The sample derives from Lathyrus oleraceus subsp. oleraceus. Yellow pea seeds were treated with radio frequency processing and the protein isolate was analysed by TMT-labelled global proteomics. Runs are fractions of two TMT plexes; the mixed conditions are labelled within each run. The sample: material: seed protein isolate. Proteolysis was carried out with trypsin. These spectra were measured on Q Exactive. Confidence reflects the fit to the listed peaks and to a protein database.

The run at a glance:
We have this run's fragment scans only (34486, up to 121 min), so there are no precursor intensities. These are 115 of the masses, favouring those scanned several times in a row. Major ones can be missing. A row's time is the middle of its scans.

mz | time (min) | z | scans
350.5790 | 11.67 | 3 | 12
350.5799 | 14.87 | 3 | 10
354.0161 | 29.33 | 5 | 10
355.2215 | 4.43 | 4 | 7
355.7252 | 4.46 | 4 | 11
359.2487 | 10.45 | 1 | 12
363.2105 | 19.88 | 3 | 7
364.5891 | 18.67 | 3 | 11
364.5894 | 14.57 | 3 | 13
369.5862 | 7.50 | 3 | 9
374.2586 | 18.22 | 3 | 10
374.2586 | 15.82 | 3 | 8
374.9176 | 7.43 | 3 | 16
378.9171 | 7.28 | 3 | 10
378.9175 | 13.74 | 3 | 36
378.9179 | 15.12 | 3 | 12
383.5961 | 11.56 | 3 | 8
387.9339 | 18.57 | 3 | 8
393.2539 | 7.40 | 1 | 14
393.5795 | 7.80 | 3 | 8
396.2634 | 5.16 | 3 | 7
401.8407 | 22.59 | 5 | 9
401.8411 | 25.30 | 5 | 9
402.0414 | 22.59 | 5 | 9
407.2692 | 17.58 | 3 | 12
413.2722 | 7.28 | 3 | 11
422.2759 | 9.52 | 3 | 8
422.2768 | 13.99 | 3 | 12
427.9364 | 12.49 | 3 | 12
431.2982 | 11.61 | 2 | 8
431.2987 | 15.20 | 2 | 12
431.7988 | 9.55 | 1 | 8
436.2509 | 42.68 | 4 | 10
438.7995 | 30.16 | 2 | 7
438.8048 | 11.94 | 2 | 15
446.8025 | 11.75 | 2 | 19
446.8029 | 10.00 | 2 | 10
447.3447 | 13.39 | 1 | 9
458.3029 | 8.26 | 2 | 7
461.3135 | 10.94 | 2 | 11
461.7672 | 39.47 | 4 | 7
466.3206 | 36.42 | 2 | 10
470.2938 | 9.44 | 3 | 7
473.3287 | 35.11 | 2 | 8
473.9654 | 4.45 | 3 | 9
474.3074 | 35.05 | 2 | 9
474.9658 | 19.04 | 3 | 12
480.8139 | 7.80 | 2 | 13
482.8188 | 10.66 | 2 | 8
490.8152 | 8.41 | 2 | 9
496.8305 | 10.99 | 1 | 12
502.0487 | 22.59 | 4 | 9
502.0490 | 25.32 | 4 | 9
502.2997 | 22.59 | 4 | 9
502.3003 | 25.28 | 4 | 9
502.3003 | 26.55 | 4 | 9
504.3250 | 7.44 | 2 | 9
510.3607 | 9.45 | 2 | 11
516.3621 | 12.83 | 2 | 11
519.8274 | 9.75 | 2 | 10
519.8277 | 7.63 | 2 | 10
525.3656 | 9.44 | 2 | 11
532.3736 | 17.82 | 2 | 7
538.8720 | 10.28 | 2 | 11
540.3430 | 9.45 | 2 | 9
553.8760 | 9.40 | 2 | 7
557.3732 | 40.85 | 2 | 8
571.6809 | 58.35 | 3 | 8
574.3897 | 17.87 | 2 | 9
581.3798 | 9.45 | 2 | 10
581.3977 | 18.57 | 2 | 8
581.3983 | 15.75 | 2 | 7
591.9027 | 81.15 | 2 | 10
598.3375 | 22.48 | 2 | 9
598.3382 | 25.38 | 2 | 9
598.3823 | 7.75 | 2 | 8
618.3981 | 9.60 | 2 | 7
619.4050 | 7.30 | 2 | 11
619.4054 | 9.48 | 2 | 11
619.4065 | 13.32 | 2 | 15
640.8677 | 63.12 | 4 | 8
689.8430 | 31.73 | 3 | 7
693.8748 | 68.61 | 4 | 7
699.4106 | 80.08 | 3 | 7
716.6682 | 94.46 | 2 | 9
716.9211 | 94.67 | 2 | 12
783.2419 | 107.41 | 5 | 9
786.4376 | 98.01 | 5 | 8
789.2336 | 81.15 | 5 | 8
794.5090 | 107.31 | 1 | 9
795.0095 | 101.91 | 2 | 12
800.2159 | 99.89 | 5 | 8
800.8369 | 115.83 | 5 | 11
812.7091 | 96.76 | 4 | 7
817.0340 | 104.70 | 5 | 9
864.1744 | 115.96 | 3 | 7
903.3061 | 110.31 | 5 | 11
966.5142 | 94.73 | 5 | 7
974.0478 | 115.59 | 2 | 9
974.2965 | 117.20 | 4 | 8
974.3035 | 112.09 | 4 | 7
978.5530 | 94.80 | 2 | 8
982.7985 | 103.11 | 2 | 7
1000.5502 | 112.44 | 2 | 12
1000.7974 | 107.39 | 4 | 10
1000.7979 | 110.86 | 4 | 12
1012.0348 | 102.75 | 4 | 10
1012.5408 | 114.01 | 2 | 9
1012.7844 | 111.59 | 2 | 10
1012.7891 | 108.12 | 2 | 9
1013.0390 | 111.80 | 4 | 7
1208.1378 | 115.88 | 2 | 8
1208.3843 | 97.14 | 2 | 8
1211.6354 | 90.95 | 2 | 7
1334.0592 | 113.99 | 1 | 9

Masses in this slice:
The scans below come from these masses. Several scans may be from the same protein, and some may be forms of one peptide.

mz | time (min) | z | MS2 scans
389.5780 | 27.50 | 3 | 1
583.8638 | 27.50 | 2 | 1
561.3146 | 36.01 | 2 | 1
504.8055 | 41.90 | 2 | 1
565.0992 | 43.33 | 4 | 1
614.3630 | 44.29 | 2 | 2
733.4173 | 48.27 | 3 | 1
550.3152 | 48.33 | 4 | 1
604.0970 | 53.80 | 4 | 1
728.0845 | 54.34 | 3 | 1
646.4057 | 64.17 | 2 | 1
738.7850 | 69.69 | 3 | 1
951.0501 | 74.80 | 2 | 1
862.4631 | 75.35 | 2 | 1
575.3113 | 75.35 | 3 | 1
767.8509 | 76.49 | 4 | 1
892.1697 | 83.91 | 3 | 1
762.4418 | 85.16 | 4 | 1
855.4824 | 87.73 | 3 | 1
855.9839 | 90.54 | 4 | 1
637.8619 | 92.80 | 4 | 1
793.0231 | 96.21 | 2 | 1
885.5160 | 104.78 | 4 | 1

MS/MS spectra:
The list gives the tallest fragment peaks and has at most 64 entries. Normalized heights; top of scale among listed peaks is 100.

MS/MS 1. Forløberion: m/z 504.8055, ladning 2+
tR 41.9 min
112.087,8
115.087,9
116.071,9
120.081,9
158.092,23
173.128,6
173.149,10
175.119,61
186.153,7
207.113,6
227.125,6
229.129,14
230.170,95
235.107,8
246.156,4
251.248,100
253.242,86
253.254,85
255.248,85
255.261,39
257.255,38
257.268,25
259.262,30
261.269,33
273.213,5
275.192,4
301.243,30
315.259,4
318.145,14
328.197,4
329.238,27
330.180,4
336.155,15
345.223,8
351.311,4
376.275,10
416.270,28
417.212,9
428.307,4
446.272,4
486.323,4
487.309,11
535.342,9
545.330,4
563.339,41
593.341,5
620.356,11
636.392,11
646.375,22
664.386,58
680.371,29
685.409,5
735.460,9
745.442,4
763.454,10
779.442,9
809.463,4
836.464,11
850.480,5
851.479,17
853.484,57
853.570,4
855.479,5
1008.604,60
Assignment: (tmt)-VSFTVAR
How sure: 99%
Source protein: 60S ribosomal protein L3 (KIW84_065169, A0A9D4WFY5)
Peak labels: y1 (175.12); y2 (246.16); y3 (345.22); y4 (446.27); y5 (593.34); y6 (680.37); b1 (329.24); b2 (416.27); b3 (563.34); b4 (664.39); b5 (763.45); y1-NH3 (158.09); y2-NH3 (229.13); y3-NH3 (328.20); b3-H2O (545.33); b4-H2O (646.38); b5-H2O (745.44); a1 (301.24); a3 (535.34); a4 (636.39); a5 (735.46); precursor (1008.60); int SFT-H2O (318.15); int SFT (336.16); immonium R-NH3 (112.09); immonium F (120.08); cleaved tag (230.17)

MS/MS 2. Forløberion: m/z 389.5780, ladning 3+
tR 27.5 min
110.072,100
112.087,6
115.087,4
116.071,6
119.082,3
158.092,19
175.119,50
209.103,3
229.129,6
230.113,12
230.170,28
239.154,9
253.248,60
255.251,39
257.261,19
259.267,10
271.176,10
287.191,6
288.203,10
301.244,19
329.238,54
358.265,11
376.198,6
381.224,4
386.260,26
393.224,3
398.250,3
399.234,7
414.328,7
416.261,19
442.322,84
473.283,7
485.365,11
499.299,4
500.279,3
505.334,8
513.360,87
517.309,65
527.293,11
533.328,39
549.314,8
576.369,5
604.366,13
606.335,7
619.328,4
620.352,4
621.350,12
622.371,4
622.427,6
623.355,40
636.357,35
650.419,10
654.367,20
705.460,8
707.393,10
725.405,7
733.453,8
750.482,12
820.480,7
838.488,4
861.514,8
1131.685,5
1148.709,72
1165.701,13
Assignment: (tmt)-VLAHTQIR
How sure: 99%
Source protein: 60S ribosomal protein L3 (KIW84_065169, A0A9D4WFY5)
Peak labels: y1 (175.12); y2 (288.20); y3 (416.26); y4 (517.31); y5 (654.37); y6 (725.41); y7 (838.49); b1 (329.24); b2 (442.32); b3 (513.36); b4 (650.42); y1-NH3 (158.09); y2-NH3 (271.18); y3-H2O (398.25); y3-NH3 (399.23); y4-H2O (499.30); y4-NH3 (500.28); y5-H2O (636.36); y6-H2O (707.39); y7-H2O (820.48); b5-H2O (733.45); b6-H2O (861.51); a1 (301.24); a2 (414.33); a3 (485.37); a4 (622.43); int AH (209.10); int TQ (230.11); immonium H (110.07); immonium R-NH3 (112.09); cleaved tag (230.17)

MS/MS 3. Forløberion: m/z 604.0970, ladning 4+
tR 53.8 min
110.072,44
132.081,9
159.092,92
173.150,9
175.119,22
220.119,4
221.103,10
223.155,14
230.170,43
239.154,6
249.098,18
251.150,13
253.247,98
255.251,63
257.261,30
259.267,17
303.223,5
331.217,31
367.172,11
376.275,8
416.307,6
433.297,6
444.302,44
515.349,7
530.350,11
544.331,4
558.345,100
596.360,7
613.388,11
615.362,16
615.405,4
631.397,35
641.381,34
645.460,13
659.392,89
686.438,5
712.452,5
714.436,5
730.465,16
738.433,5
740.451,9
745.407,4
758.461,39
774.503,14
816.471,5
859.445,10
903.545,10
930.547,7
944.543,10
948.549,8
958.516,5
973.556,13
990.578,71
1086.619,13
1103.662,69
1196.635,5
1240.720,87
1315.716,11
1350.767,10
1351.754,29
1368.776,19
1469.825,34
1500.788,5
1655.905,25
Assignment: (tmt)-TLNTVWTQHLSEEIK(tmt)R
How sure: 99%
Source protein: 60S ribosomal protein L3 (KIW84_065169, A0A9D4WFY5)
Peak labels: y1 (175.12); y3 (645.46); y4 (774.50); y5 (903.55); y6 (990.58); y7 (1103.66); y8 (1240.72); y9 (1368.78); y10 (1469.83); y11 (1655.91); b1 (331.22); b2 (444.30); b3 (558.35); b4 (659.39); b5 (758.46); b6 (944.54); y2-NH3 (515.35); y6-NH3 (973.56); y9-H2O (1350.77); y9-NH3 (1351.75); b4-H2O (641.38); b5-H2O (740.45); a1 (303.22); a2 (416.31); a3 (530.35); a4 (631.40); a5 (730.47); int HL-CO (223.16); int HL (251.15); int TQH (367.17); immonium H (110.07); immonium W (159.09); cleaved tag (230.17)

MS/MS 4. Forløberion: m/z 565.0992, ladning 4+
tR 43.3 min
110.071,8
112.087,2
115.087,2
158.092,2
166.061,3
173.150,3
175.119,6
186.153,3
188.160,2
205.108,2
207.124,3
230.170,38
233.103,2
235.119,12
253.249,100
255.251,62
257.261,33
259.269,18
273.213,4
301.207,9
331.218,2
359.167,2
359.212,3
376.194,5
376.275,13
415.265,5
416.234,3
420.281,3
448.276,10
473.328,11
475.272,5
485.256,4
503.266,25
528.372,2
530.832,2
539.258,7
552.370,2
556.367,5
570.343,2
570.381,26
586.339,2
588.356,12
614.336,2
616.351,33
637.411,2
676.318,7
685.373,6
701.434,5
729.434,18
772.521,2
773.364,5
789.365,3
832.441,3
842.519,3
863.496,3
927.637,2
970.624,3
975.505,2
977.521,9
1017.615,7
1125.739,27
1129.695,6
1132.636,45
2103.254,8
Assignment: (tmt)-AFPK(tmt)DDPTK(tmt)PPK(tmt)
How sure: 99%
Source protein: 60S ribosomal protein L3 (KIW84_065169, A0A9D4WFY5)
Peak labels: y1 (376.28); y2 (473.33); y3 (570.38); y4 (927.64); y6 (1125.74); b1 (301.21); b2 (448.28); b5 (1017.62); b6 (1132.64); y3-H2O (552.37); a1 (273.21); a2 (420.28); int PTK(tmt) (556.37); int PK(tmt)D (570.34); int PK(tmt)DD (685.37); cleaved tag (230.17)

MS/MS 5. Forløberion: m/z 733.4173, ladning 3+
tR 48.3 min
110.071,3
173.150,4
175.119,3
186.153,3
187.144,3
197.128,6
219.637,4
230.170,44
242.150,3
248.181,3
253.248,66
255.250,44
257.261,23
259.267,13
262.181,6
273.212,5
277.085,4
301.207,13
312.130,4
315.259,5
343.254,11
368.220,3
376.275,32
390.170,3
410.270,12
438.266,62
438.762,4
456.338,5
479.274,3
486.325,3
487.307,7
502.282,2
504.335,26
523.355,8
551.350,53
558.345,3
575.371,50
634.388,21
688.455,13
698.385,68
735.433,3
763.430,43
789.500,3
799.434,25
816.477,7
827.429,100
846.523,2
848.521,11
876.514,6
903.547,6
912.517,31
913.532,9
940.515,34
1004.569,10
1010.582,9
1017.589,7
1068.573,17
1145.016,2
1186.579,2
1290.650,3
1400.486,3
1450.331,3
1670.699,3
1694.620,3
Assignment: (tmt)-AHIM(ox)EIQINGGTIAQK(tmt)
How sure: 99%
Source protein: 60S ribosomal protein L3 (KIW84_065169, A0A9D4WFY5)
Peak labels: y1 (376.28); y2 (504.34); y3 (575.37); y4 (688.46); y5 (789.50); y6 (846.52); y7 (903.55); y8 (1017.59); b1 (301.21); b2 (438.27); b2++ (219.64); b3 (551.35); b4 (698.39); b5 (827.43); b6 (940.52); b7 (1068.57); y2-H2O (486.33); y2-NH3 (487.31); y3-NH3 (558.35); b4-CH4SO (634.39); b5-CH4SO (763.43); b6-CH4SO (876.51); b7-CH4SO (1004.57); a1 (273.21); a2 (410.27); a3 (523.36); a5 (799.43); a6 (912.52); int IQ (242.15); int M(ox)E (277.09); int IM(ox)E (390.17); immonium H (110.07); cleaved tag (230.17)

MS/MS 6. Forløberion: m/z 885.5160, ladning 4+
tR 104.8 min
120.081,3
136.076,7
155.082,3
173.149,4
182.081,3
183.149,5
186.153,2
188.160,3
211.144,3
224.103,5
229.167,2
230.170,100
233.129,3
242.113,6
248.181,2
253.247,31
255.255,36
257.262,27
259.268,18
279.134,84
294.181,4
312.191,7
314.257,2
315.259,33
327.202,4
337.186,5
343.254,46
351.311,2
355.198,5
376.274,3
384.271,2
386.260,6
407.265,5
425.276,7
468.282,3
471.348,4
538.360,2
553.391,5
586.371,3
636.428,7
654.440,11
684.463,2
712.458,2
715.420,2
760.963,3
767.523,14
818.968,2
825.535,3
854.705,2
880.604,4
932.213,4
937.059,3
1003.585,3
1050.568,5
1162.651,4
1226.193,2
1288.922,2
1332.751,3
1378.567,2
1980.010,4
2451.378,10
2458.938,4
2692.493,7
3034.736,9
Assignment: (tmt)-IPLTLIYDDIK(tmt)ETYADIK(tmt)PGSIIPY
How sure: 90%
Source protein: Water stress and hypersensitive response domain-containing protein (KIW84_020624, A0A9D4Y7M1)
Peak labels: y1 (182.08); y2 (279.13); b1 (343.25); b3 (553.39); b4 (654.44); b5 (767.52); b6 (880.60); b12++ (937.06); b21 (3034.74); b4-H2O (636.43); a1 (315.26); int PGS-H2O (224.10); int PGS (242.11); int PLT-H2O (294.18); int PLT (312.19); int PGSI (355.20); int PLTL (425.28); int PGSII (468.28); int PLTLI (538.36); int DIK(tmt)E (715.42); immonium Y (136.08); cleaved tag (230.17)

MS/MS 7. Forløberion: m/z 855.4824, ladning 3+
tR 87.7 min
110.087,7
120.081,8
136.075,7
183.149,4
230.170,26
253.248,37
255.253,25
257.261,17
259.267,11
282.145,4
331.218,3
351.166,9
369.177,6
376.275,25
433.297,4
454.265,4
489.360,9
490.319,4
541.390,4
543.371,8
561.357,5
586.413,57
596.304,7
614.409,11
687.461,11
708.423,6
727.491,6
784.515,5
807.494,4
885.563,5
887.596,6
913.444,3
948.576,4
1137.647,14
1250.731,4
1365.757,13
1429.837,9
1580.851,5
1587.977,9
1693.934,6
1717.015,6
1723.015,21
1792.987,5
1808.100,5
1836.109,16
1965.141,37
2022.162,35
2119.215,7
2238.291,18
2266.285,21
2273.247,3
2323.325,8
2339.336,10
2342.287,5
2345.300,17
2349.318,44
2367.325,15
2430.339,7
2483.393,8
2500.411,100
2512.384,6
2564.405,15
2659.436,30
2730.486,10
Assignment: (tmt)-M(ox)LNEDELRDAVLLVFANK(tmt)
How sure: 90%
Source protein: ADP-ribosylation factor (KIW84_023162, A0A9D5BBI8)
Peak labels: y1 (376.28); y2 (490.32); y3 (561.36); y4 (708.42); y5 (807.49); y12 (1587.98); y13 (1717.02); b6-CH4SO (913.44); b12-CH4SO (1580.85); b13-CH4SO (1693.93); precursor (2564.41); immonium F (120.08); cleaved tag (230.17)
Probably co-isolated: (tmt)-TLVAIGTHDLDK(tmt)LEGPFTYEALPPSSINFTPLK(tmt), 5+, precursor 855.28. Ions: y2 (489.36); b3 (543.37); y3 (586.41); b4 (614.41); y4 (687.46); b5 (727.49); b6 (784.52); b7 (885.56); y6 (948.58); b9 (1137.65); b10 (1250.73); b11 (1365.76); b12 (1723.02); b13 (1836.11); b14 (1965.14); b15 (2022.16); b16 (2119.22); b17 (2266.29); b18 (2367.33); b20 (2659.44); b21 (2730.49)

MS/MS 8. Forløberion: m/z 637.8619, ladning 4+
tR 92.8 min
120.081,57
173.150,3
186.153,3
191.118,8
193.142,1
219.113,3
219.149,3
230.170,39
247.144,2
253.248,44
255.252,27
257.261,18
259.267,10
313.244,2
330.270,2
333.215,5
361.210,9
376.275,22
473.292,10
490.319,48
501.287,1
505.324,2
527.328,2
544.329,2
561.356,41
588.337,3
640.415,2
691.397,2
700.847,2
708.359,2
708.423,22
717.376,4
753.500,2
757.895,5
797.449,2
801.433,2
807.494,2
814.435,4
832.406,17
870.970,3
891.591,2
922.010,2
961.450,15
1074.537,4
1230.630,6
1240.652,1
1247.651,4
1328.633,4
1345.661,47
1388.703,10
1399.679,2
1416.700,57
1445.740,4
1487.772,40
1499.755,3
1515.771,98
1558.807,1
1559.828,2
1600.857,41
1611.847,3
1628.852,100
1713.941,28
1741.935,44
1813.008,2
Compared with scan 7, this peptide measures about 16.01 Da lighter. Shared peaks include that scan's y1, y2, y3, y4 and y5.
Assignment: (tmt)-MLNEDELRDAVLLVFANK(tmt)
How sure: 99%
Source protein: ADP-ribosylation factor (KIW84_023162, A0A9D5BBI8)
Peak labels: y1 (376.28); y2 (490.32); y3 (561.36); y4 (708.42); y5 (807.49); b1 (361.21); b3 (588.34); b4 (717.38); b5 (832.41); b6 (961.45); b7 (1074.54); b8 (1230.63); b9 (1345.66); b10 (1416.70); b11 (1515.77); b12 (1628.85); b13 (1741.94); y2-NH3 (473.29); y3-NH3 (544.33); y4-NH3 (691.40); b9-NH3 (1328.63); b10-NH3 (1399.68); a1 (333.22); a10 (1388.70); a11 (1487.77); a12 (1600.86); a13 (1713.94); int FA-CO (191.12); int FA (219.11); int VF-CO (219.15); int VF (247.14); immonium F (120.08); cleaved tag (230.17)

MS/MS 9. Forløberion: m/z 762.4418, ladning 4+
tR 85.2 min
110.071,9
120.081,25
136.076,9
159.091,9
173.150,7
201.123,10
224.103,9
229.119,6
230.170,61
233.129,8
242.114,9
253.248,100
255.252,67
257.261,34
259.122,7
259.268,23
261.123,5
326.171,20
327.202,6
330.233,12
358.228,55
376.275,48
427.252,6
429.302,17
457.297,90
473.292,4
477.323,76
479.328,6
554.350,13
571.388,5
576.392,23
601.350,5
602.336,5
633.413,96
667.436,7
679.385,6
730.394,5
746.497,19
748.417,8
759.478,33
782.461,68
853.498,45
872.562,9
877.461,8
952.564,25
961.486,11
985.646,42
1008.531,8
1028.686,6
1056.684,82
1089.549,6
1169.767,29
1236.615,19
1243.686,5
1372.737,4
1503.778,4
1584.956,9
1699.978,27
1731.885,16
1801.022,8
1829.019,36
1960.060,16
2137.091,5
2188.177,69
Assignment: (tmt)-QVPIDAVFQK(tmt)DEMIDIIGVTK(tmt)
How sure: 99%
Source protein: 60S ribosomal protein L3 (KIW84_065169, A0A9D4WFY5)
Peak labels: y1 (376.28); y2 (477.32); y3 (576.39); y4 (633.41); y5 (746.50); b1 (358.23); b2 (457.30); b3 (554.35); b4 (667.44); b5 (782.46); b6 (853.50); b7 (952.56); b10 (1584.96); b11 (1699.98); b12 (1829.02); b13 (1960.06); b15 (2188.18); a1 (330.23); a2 (429.30); a12 (1801.02); int VT (201.12); int ID (229.12); int PID (326.17); int K(tmt)D (473.29); int QK(tmt)D (601.35); int K(tmt)DE (602.34); int QK(tmt)DE (730.39); int FQK(tmt)D (748.42); immonium F (120.08); cleaved tag (230.17)

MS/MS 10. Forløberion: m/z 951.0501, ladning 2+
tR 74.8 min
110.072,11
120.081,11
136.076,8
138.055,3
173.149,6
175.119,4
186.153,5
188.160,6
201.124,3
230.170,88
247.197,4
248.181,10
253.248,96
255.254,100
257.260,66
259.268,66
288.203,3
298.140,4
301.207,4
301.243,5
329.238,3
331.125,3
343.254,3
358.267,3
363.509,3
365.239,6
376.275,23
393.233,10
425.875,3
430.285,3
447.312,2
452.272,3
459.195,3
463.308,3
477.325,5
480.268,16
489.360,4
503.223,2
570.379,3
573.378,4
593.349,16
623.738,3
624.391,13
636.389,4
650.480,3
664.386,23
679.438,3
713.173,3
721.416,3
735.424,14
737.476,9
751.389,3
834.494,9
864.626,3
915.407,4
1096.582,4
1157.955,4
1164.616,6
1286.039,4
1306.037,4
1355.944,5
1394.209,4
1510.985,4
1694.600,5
Assignment: (tmt)-YSLAAVTNDIFTK(tmt)
How sure: 90%
Source protein: Urease accessory protein G (KIW84_072301, A0A9D4ZX84)
Peak labels: y1 (376.28); y2 (477.33); y3 (624.39); y4 (737.48); b1 (393.23); b2 (480.27); b3 (593.35); b4 (664.39); b5 (735.42); b6 (834.49); b9 (1164.62); y1-H2O (358.27); a1 (365.24); a2 (452.27); a4 (636.39); int TND (331.13); immonium F (120.08); immonium Y (136.08); cleaved tag (230.17)

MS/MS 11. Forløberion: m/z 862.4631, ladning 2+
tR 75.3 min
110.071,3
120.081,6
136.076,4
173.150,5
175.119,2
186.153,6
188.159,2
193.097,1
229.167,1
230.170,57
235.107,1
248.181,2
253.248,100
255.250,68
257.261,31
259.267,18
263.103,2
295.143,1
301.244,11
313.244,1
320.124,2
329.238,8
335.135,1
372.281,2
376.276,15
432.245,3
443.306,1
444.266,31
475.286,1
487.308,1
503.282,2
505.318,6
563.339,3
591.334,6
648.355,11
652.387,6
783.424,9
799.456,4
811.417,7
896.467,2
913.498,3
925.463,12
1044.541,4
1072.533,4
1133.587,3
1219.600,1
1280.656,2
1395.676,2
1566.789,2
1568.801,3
Assignment: (tmt)-VDFGYNFFEK(tmt)
How sure: 99%
Source protein: 60S ribosomal protein L3 (KIW84_065169, A0A9D4WFY5)
Peak labels: y1 (376.28); y2 (505.32); y3 (652.39); y4 (799.46); y5 (913.50); y7 (1133.59); y8 (1280.66); y9 (1395.68); b1 (329.24); b2 (444.27); b3 (591.33); b4 (648.36); b5 (811.42); b6 (925.46); b7 (1072.53); b8 (1219.60); y2-H2O (487.31); y5-NH3 (896.47); a1 (301.24); a3 (563.34); a5 (783.42); a7 (1044.54); int DFG (320.12); int GYN (335.14); immonium F (120.08); immonium Y (136.08); cleaved tag (230.17)

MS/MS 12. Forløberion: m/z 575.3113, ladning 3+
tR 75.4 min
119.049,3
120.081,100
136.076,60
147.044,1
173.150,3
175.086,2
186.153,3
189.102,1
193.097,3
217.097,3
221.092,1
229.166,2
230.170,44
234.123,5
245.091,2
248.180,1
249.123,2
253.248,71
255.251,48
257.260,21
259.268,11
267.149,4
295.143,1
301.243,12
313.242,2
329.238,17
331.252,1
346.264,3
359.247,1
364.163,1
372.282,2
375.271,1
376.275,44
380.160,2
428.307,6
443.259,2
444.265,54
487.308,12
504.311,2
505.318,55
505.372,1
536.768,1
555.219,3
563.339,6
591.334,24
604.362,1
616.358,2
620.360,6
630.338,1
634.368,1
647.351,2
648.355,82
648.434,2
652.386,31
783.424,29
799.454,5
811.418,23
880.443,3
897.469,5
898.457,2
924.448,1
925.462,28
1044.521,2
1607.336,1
Same neutral mass as scan 11, at another charge and at about the same time. Recurring here: that scan's b3, b4, b5, b6, y1, y2, y3 and y4.
Assignment: (tmt)-VDFGYNFFEK(tmt)
How sure: 99%
Source protein: 60S ribosomal protein L3 (KIW84_065169, A0A9D4WFY5)
Peak labels: y1 (376.28); y2 (505.32); y3 (652.39); y4 (799.45); b1 (329.24); b2 (444.27); b3 (591.33); b4 (648.36); b5 (811.42); b6 (925.46); y1-NH3 (359.25); y2-H2O (487.31); b4-H2O (630.34); a1 (301.24); a3 (563.34); a4 (620.36); a5 (783.42); a6 (897.47); int GY-CO (193.10); int GY (221.09); int FF-CO (267.15); int FF (295.14); immonium F (120.08); immonium Y (136.08); cleaved tag (230.17)

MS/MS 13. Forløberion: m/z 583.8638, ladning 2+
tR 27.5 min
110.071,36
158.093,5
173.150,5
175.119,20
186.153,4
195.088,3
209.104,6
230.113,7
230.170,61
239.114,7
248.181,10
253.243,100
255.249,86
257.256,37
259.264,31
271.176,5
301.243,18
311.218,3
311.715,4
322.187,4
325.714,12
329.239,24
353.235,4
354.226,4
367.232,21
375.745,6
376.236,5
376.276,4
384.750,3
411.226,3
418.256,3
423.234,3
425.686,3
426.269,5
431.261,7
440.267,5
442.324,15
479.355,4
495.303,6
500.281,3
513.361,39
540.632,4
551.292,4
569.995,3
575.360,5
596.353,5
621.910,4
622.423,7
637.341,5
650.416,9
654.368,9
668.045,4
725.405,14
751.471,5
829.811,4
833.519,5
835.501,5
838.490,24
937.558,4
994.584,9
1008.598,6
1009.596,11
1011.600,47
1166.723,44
The same neutral mass as scan 2, in a different charge state and at about the same time. The peaks in common include scan 2's b1, b2, b3, b4, y1, y5, y6 and y7.
Assignment: (tmt)-VLAHTQIR
How sure: 99%
Source protein: 60S ribosomal protein L3 (KIW84_065169, A0A9D4WFY5)
Peak labels: y1 (175.12); y5 (654.37); y6 (725.41); y7 (838.49); b1 (329.24); b2 (442.32); b3 (513.36); b4 (650.42); b4++ (325.71); b5 (751.47); b5++ (376.24); b6++ (440.27); y1-NH3 (158.09); y2-NH3 (271.18); y4-NH3 (500.28); y5-NH3 (637.34); b5-H2O++ (367.23); b6-H2O++ (431.26); a1 (301.24); a4 (622.42); precursor (1166.72); int LAH (322.19); int LAHT (423.23); immonium H (110.07); cleaved tag (230.17)

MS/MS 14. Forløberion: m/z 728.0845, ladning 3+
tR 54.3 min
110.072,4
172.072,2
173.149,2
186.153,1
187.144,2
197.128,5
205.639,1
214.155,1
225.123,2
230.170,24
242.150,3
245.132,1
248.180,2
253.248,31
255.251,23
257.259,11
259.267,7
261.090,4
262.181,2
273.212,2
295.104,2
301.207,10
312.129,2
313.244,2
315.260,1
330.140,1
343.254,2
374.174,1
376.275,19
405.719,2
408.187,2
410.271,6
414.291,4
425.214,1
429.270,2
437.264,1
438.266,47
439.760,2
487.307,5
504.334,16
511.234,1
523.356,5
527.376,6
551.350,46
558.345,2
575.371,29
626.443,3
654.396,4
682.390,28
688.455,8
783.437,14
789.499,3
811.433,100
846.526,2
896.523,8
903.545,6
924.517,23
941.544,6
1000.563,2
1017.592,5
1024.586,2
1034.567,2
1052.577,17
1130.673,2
Relative to scan 5, the neutral mass is about 16.00 Da lighter. Recurring here: scan 5's y1, y2, y3, y4, y5, y6, y7 and y8. Moved by the same mass: scan 5's b4 to 682.39, b5 to 811.43, b6 to 924.52, b7 to 1052.58.
Assignment: (tmt)-AHIMEIQINGGTIAQK(tmt)
How sure: 99%
Source protein: 60S ribosomal protein L3 (KIW84_065169, A0A9D4WFY5)
Peak labels: y1 (376.28); y2 (504.33); y3 (575.37); y4 (688.46); y5 (789.50); y6 (846.53); y7 (903.55); y8 (1017.59); y9 (1130.67); b1 (301.21); b2 (438.27); b3 (551.35); b4 (682.39); b5 (811.43); b6 (924.52); b7 (1052.58); y2-NH3 (487.31); y3-NH3 (558.35); y8-NH3 (1000.56); b7-H2O (1034.57); a1 (273.21); a2 (410.27); a3 (523.36); a4 (654.40); a5 (783.44); a6 (896.52); a7 (1024.59); int NG (172.07); int IQ-CO (214.16); int IQ (242.15); int IM (245.13); int ME (261.09); int NGGT (330.14); int IME (374.17); int HIME (511.23); immonium H (110.07); cleaved tag (230.17)

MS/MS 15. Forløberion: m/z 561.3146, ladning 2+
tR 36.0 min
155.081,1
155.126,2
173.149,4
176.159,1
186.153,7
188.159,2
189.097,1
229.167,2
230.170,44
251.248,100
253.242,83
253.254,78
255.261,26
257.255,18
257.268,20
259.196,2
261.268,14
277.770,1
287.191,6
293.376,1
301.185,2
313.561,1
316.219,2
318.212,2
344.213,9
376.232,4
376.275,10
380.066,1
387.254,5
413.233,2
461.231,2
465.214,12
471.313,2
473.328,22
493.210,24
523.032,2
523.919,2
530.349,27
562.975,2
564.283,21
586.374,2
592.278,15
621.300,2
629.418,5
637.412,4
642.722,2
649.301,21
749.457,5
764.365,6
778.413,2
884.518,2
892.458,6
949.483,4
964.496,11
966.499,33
Assignment: [+229.1629]-GGC[+45.9877]VGPK[+229.1629]
How sure: 90%
Source protein: 60S ribosomal protein L3 (KIW84_065169, A0A9D4WFY5)
Peak labels: y1 (376.28); y2 (473.33); y3 (530.35); y4 (629.42); y5 (778.41); b1 (287.19); b2 (344.21); b3 (493.21); b4 (592.28); b5 (649.30); a1 (259.20); a2 (316.22); a3 (465.21); a4 (564.28); a5 (621.30); cleaved tag (230.17)

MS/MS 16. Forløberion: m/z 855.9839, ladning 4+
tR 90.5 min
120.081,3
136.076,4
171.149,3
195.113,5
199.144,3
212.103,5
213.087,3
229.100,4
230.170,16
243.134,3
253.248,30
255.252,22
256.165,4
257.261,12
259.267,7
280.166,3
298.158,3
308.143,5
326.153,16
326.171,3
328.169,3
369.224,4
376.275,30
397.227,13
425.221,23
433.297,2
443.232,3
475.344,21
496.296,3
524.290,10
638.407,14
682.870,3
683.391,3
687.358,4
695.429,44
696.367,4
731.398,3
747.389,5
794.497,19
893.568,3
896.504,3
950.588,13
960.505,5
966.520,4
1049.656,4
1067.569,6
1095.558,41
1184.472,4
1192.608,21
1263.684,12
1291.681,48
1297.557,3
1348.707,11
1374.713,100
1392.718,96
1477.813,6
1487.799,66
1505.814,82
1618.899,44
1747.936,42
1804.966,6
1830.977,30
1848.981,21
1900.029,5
Assignment: [+229.1629]-K[+229.1629]ETC[+45.9877]EPVTIIETPPMVVVGVVGYVK[+229.1629]
How sure: 90%
Source protein: 60S ribosomal protein L3 (KIW84_065169, A0A9D4WFY5)
Peak labels: y1 (376.28); y2 (475.34); y3 (638.41); y4 (695.43); y5 (794.50); y6 (893.57); y7 (950.59); y8 (1049.66); b4 (966.52); b5 (1095.56); b6 (1192.61); b7 (1291.68); b8 (1392.72); b9 (1505.81); b10 (1618.90); b11 (1747.94); b12 (1848.98); b8-H2O (1374.71); b9-H2O (1487.80); b12-H2O (1830.98); a5 (1067.57); a7 (1263.68); a9 (1477.81); int VV-CO (171.15); int PP (195.11); int VV (199.14); int PM (229.10); int IE (243.13); int VVG (256.17); int PPM (326.15); int EPV (326.17); int PMV (328.17); int PPMV (425.22); int PPMVV (524.29); immonium Y (136.08); cleaved tag (230.17)

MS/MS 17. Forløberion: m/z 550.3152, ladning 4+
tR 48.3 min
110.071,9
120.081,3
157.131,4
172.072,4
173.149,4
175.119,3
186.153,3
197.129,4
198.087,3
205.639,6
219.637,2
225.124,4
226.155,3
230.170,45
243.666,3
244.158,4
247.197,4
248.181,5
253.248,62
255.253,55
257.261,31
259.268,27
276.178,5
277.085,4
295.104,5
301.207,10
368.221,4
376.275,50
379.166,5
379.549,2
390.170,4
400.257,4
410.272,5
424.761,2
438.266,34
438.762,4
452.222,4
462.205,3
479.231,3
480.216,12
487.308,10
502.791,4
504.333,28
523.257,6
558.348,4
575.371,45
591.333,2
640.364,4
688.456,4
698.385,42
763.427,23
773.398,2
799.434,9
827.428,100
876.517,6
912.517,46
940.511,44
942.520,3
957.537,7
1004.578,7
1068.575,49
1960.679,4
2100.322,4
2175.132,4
Same neutral mass as scan 5, in a different charge state and at about the same time. Shared peaks include that scan's b4, b5, b6, b7, y1, y2, y3 and y4.
Assignment: (tmt)-AHIM(ox)EIQINGGTIAQK(tmt)
How sure: 99%
Source protein: 60S ribosomal protein L3 (KIW84_065169, A0A9D4WFY5)
Peak labels: y1 (376.28); y2 (504.33); y3 (575.37); y4 (688.46); b1 (301.21); b2 (438.27); b2++ (219.64); b3++ (276.18); b4 (698.39); b5 (827.43); b6 (940.51); b7 (1068.58); b8++ (591.33); y2-NH3 (487.31); y2-NH3++ (244.16); y3-NH3 (558.35); b5-CH4SO (763.43); b6-CH4SO (876.52); b7-CH4SO (1004.58); a2 (410.27); a5 (799.43); a6 (912.52); int NG (172.07); int M(ox)E (277.09); int IM(ox)E (390.17); immonium H (110.07); cleaved tag (230.17)

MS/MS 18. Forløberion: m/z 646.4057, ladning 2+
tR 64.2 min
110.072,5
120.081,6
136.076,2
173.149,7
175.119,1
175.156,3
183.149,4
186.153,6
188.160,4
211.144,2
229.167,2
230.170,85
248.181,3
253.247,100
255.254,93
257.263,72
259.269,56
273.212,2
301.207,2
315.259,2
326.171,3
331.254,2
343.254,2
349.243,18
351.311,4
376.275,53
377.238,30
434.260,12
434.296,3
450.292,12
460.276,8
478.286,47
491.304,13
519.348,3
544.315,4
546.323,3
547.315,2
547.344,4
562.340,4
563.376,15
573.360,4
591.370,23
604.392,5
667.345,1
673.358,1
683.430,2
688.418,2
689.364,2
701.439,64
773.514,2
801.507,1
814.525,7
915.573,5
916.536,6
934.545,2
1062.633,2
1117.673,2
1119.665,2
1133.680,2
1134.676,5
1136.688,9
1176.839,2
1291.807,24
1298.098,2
Assignment: (tmt)-FTLPLDK(tmt)
How sure: 99%
Source protein: Water stress and hypersensitive response domain-containing protein (KIW84_020624, A0A9D4Y7M1)
Peak labels: y1 (376.28); y2 (491.30); y3 (604.39); y4 (701.44); y5 (814.53); y6 (915.57); b1 (377.24); b2 (478.29); b3 (591.37); b4 (688.42); b5 (801.51); b6 (916.54); y4-H2O (683.43); b2-H2O (460.28); b3-H2O (573.36); a1 (349.24); a2 (450.29); a3 (563.38); a5 (773.51); precursor (1291.81); int PLD (326.17); immonium F (120.08); cleaved tag (230.17)

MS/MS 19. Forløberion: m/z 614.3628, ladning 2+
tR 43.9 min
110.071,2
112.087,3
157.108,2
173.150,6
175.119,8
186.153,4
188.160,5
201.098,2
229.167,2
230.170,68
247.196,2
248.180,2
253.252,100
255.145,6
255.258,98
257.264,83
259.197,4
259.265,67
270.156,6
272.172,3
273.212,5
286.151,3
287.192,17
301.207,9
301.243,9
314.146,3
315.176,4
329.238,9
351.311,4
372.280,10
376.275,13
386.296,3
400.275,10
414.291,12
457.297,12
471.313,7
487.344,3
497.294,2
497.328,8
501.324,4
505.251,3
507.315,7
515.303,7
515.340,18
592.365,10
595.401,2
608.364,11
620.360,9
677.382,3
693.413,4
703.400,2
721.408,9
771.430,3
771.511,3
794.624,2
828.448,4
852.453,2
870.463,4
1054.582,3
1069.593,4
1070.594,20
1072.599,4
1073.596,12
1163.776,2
Assignment: (tmt)-GLGYTMK(tmt)
How sure: 90%
Source protein: Water stress and hypersensitive response domain-containing protein (KIW84_020624, A0A9D4Y7M1)
Peak labels: y1 (376.28); y2 (507.32); y3 (608.36); y4 (771.43); y5 (828.45); b1 (287.19); b2 (400.28); b3 (457.30); b4 (620.36); b5 (721.41); b6 (852.45); b5-H2O (703.40); a1 (259.20); a2 (372.28); a4 (592.37); a5 (693.41); cleaved tag (230.17)

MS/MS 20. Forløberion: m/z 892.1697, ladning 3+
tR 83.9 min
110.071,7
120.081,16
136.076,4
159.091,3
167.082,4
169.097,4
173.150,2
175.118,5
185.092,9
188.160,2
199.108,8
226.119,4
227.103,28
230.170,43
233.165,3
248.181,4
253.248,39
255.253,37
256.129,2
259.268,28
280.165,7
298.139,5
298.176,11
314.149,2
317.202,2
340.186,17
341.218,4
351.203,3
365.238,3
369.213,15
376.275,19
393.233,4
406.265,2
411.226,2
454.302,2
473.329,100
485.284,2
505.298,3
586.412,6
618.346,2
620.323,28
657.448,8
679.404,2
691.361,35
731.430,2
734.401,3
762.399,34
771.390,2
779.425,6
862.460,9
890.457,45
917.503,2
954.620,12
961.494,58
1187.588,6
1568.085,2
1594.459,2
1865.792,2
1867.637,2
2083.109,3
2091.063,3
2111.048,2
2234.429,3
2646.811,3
Assignment: (tmt)-GFADAAQAPELFTTAPSLAIPK(tmt)
How sure: 99%
Source protein: Uncharacterized protein (KIW84_040073, A0A9D5AMH6)
Peak labels: y1 (376.28); y2 (473.33); y3 (586.41); y4 (657.45); y7 (954.62); b3 (505.30); b4 (620.32); b5 (691.36); b6 (762.40); b7 (890.46); b8 (961.49); b10 (1187.59); y11-NH3++ (679.40); a2 (406.27); a6 (734.40); a7 (862.46); int PS-H2O (167.08); int AP (169.10); int PS (185.09); int PE-CO (199.11); int PE (227.10); int APS (256.13); int PSL-H2O (280.17); int APE (298.14); int PSL (298.18); int PEL (340.19); int APSL (369.21); int APEL (411.23); immonium F (120.08); cleaved tag (230.17)

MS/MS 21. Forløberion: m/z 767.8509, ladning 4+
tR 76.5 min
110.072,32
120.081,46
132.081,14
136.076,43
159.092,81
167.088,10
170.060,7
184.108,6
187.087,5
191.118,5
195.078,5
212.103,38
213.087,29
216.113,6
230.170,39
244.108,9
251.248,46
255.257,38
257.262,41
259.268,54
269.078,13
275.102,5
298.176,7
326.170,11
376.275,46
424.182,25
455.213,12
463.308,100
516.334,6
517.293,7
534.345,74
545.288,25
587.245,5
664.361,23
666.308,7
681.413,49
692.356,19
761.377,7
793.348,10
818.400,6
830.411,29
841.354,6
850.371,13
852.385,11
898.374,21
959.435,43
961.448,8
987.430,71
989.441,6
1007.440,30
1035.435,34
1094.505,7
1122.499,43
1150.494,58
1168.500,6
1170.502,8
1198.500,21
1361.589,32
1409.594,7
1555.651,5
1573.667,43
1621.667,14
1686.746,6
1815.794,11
Assignment: [+229.1629]-GSGTFC[+45.9877]GHYPNPD[-18.0106]IEYGWC[+45.9877]FASK[+229.1629]
How sure: 10%
Could also be: [+229.1629]-GSGT[-18.0106]FC[+45.9877]GHYPNPDIEYGWC[+45.9877]FASK[+229.1629] - 10%; [+229.1629]-GS[-18.0106]GTFC[+45.9877]GHYPNPDIEYGWC[+45.9877]FASK[+229.1629] - 10%; another sequence or form - 70%
The peaks do not settle the modification site.
Source protein: Albumin-1 C (P62928), if the peptide is right
Peak labels (best match): y1 (376.28); y2 (463.31); y3 (534.35); y4 (681.41); y5 (830.41); b14++ (852.39); y3-H2O (516.33); immonium H (110.07); immonium F (120.08); immonium Y (136.08); immonium W (159.09); cleaved tag (230.17)

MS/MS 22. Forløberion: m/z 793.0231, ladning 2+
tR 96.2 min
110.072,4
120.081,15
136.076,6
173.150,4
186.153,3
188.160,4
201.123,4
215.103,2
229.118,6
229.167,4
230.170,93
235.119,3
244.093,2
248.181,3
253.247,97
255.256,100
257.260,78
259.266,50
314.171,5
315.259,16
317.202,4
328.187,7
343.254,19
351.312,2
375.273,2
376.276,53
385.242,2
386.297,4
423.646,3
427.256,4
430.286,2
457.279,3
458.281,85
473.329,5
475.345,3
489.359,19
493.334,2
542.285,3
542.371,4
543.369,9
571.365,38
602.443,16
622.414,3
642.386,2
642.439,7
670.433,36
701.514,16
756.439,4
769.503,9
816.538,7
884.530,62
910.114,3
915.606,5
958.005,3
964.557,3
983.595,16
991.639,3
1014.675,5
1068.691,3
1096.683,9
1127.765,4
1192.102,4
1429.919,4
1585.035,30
Assignment: (tmt)-IDLVVDVLIK(tmt)
How sure: 99%
Source protein: Water stress and hypersensitive response domain-containing protein (KIW84_020624, A0A9D4Y7M1)
Peak labels: y1 (376.28); y2 (489.36); y3 (602.44); y4 (701.51); y5 (816.54); y6 (915.61); y7 (1014.68); y8 (1127.77); b1 (343.25); b2 (458.28); b3 (571.37); b4 (670.43); b5 (769.50); b6 (884.53); b7 (983.60); b8 (1096.68); a1 (315.26); a2 (430.29); a3 (543.37); a4 (642.44); a8 (1068.69); precursor (1585.04); int DL-CO (201.12); int VD (215.10); int DL (229.12); int VVD (314.17); int DLV (328.19); int DLVV (427.26); cleaved tag (230.17)

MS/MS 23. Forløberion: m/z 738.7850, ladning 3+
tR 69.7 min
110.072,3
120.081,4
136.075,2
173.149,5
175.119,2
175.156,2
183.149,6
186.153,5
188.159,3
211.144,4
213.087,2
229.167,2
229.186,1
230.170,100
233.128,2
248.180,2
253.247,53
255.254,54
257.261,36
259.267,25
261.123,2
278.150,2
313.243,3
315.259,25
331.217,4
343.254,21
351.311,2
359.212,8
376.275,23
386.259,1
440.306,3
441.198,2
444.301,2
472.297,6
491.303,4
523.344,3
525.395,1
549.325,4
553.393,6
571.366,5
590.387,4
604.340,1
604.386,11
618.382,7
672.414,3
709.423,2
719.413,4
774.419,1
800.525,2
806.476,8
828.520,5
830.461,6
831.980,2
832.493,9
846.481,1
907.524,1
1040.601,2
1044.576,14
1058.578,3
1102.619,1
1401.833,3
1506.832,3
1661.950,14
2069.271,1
Assignment: (tmt)-IPIPYK(tmt)PDIDIDK(tmt)
How sure: 99%
Source protein: Water stress and hypersensitive response domain-containing protein (KIW84_020624, A0A9D4Y7M1)
Peak labels: y1 (376.28); y2 (491.30); y3 (604.39); y4 (719.41); y5 (832.49); y7 (1044.58); y8 (1401.83); y10 (1661.95); b1 (343.25); b2 (440.31); b3 (553.39); a1 (315.26); a3 (525.40); int PDID (441.20); int PYK(tmt) (618.38); int PIPYK(tmt) (828.52); int PYK(tmt)PD (830.46); immonium Y (136.08); cleaved tag (230.17)

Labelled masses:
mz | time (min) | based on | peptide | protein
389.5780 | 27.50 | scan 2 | (tmt)-VLAHTQIR | 60S ribosomal protein L3 (A0A9D4WFY5)
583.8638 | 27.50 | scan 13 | (tmt)-VLAHTQIR | 60S ribosomal protein L3 (A0A9D4WFY5)
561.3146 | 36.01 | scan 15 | [+229.1629]-GGC[+45.9877]VGPK[+229.1629] | 60S ribosomal protein L3 (A0A9D4WFY5)
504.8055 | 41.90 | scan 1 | (tmt)-VSFTVAR | 60S ribosomal protein L3 (A0A9D4WFY5)
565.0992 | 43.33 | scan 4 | (tmt)-AFPK(tmt)DDPTK(tmt)PPK(tmt) | 60S ribosomal protein L3 (A0A9D4WFY5)
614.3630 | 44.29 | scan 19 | (tmt)-GLGYTMK(tmt) | Water stress and hypersensitive response domain-containing protein (A0A9D4Y7M1)
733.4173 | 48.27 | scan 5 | (tmt)-AHIM(ox)EIQINGGTIAQK(tmt) | 60S ribosomal protein L3 (A0A9D4WFY5)
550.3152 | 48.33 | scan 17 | (tmt)-AHIM(ox)EIQINGGTIAQK(tmt) | 60S ribosomal protein L3 (A0A9D4WFY5)
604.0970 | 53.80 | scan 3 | (tmt)-TLNTVWTQHLSEEIK(tmt)R | 60S ribosomal protein L3 (A0A9D4WFY5)
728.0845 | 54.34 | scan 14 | (tmt)-AHIMEIQINGGTIAQK(tmt) | 60S ribosomal protein L3 (A0A9D4WFY5)
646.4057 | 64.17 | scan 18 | (tmt)-FTLPLDK(tmt) | Water stress and hypersensitive response domain-containing protein (A0A9D4Y7M1)
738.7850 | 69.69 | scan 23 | (tmt)-IPIPYK(tmt)PDIDIDK(tmt) | Water stress and hypersensitive response domain-containing protein (A0A9D4Y7M1)
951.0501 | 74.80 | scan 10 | (tmt)-YSLAAVTNDIFTK(tmt) | Urease accessory protein G (A0A9D4ZX84)
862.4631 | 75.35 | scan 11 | (tmt)-VDFGYNFFEK(tmt) | 60S ribosomal protein L3 (A0A9D4WFY5)
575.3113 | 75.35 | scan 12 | (tmt)-VDFGYNFFEK(tmt) | 60S ribosomal protein L3 (A0A9D4WFY5)
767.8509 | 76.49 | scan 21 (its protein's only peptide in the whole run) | [+229.1629]-GSGTFC[+45.9877]GHYPNPD[-18.0106]IEYGWC[+45.9877]FASK[+229.1629] (only a guess) | Albumin-1 C (P62928), if the peptide is right (rests on one peptide)
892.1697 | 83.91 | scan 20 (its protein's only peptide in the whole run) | (tmt)-GFADAAQAPELFTTAPSLAIPK(tmt) | Uncharacterized protein (A0A9D5AMH6) (rests on one peptide)
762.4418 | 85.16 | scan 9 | (tmt)-QVPIDAVFQK(tmt)DEMIDIIGVTK(tmt) | 60S ribosomal protein L3 (A0A9D4WFY5)
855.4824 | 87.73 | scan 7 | (tmt)-M(ox)LNEDELRDAVLLVFANK(tmt) | ADP-ribosylation factor (A0A9D5BBI8)
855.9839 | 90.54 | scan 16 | [+229.1629]-K[+229.1629]ETC[+45.9877]EPVTIIETPPMVVVGVVGYVK[+229.1629] | 60S ribosomal protein L3 (A0A9D4WFY5)
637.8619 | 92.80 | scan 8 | (tmt)-MLNEDELRDAVLLVFANK(tmt) | ADP-ribosylation factor (A0A9D5BBI8)
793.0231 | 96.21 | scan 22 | (tmt)-IDLVVDVLIK(tmt) | Water stress and hypersensitive response domain-containing protein (A0A9D4Y7M1)
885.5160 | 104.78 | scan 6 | (tmt)-IPLTLIYDDIK(tmt)ETYADIK(tmt)PGSIIPY | Water stress and hypersensitive response domain-containing protein (A0A9D4Y7M1)

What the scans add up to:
- Scans 1, 2, 3, 4, 5, 9, 11, 12, 13, 14, 15, 16 and 17: 9 peptides of 60S ribosomal protein L3 (KIW84_065169, A0A9D4WFY5). These scans cover residues 31-42, 70-94, 101-116, 162-169, 179-225, 263-269 and 330-336 of its 389 residues.
- Scans 6, 18, 19, 22 and 23: 5 peptides of Water stress and hypersensitive response domain-containing protein (KIW84_020624, A0A9D4Y7M1). These scans cover residues 74-83, 127-151, 167-173, 177-189 and 274-280 of its 321 residues.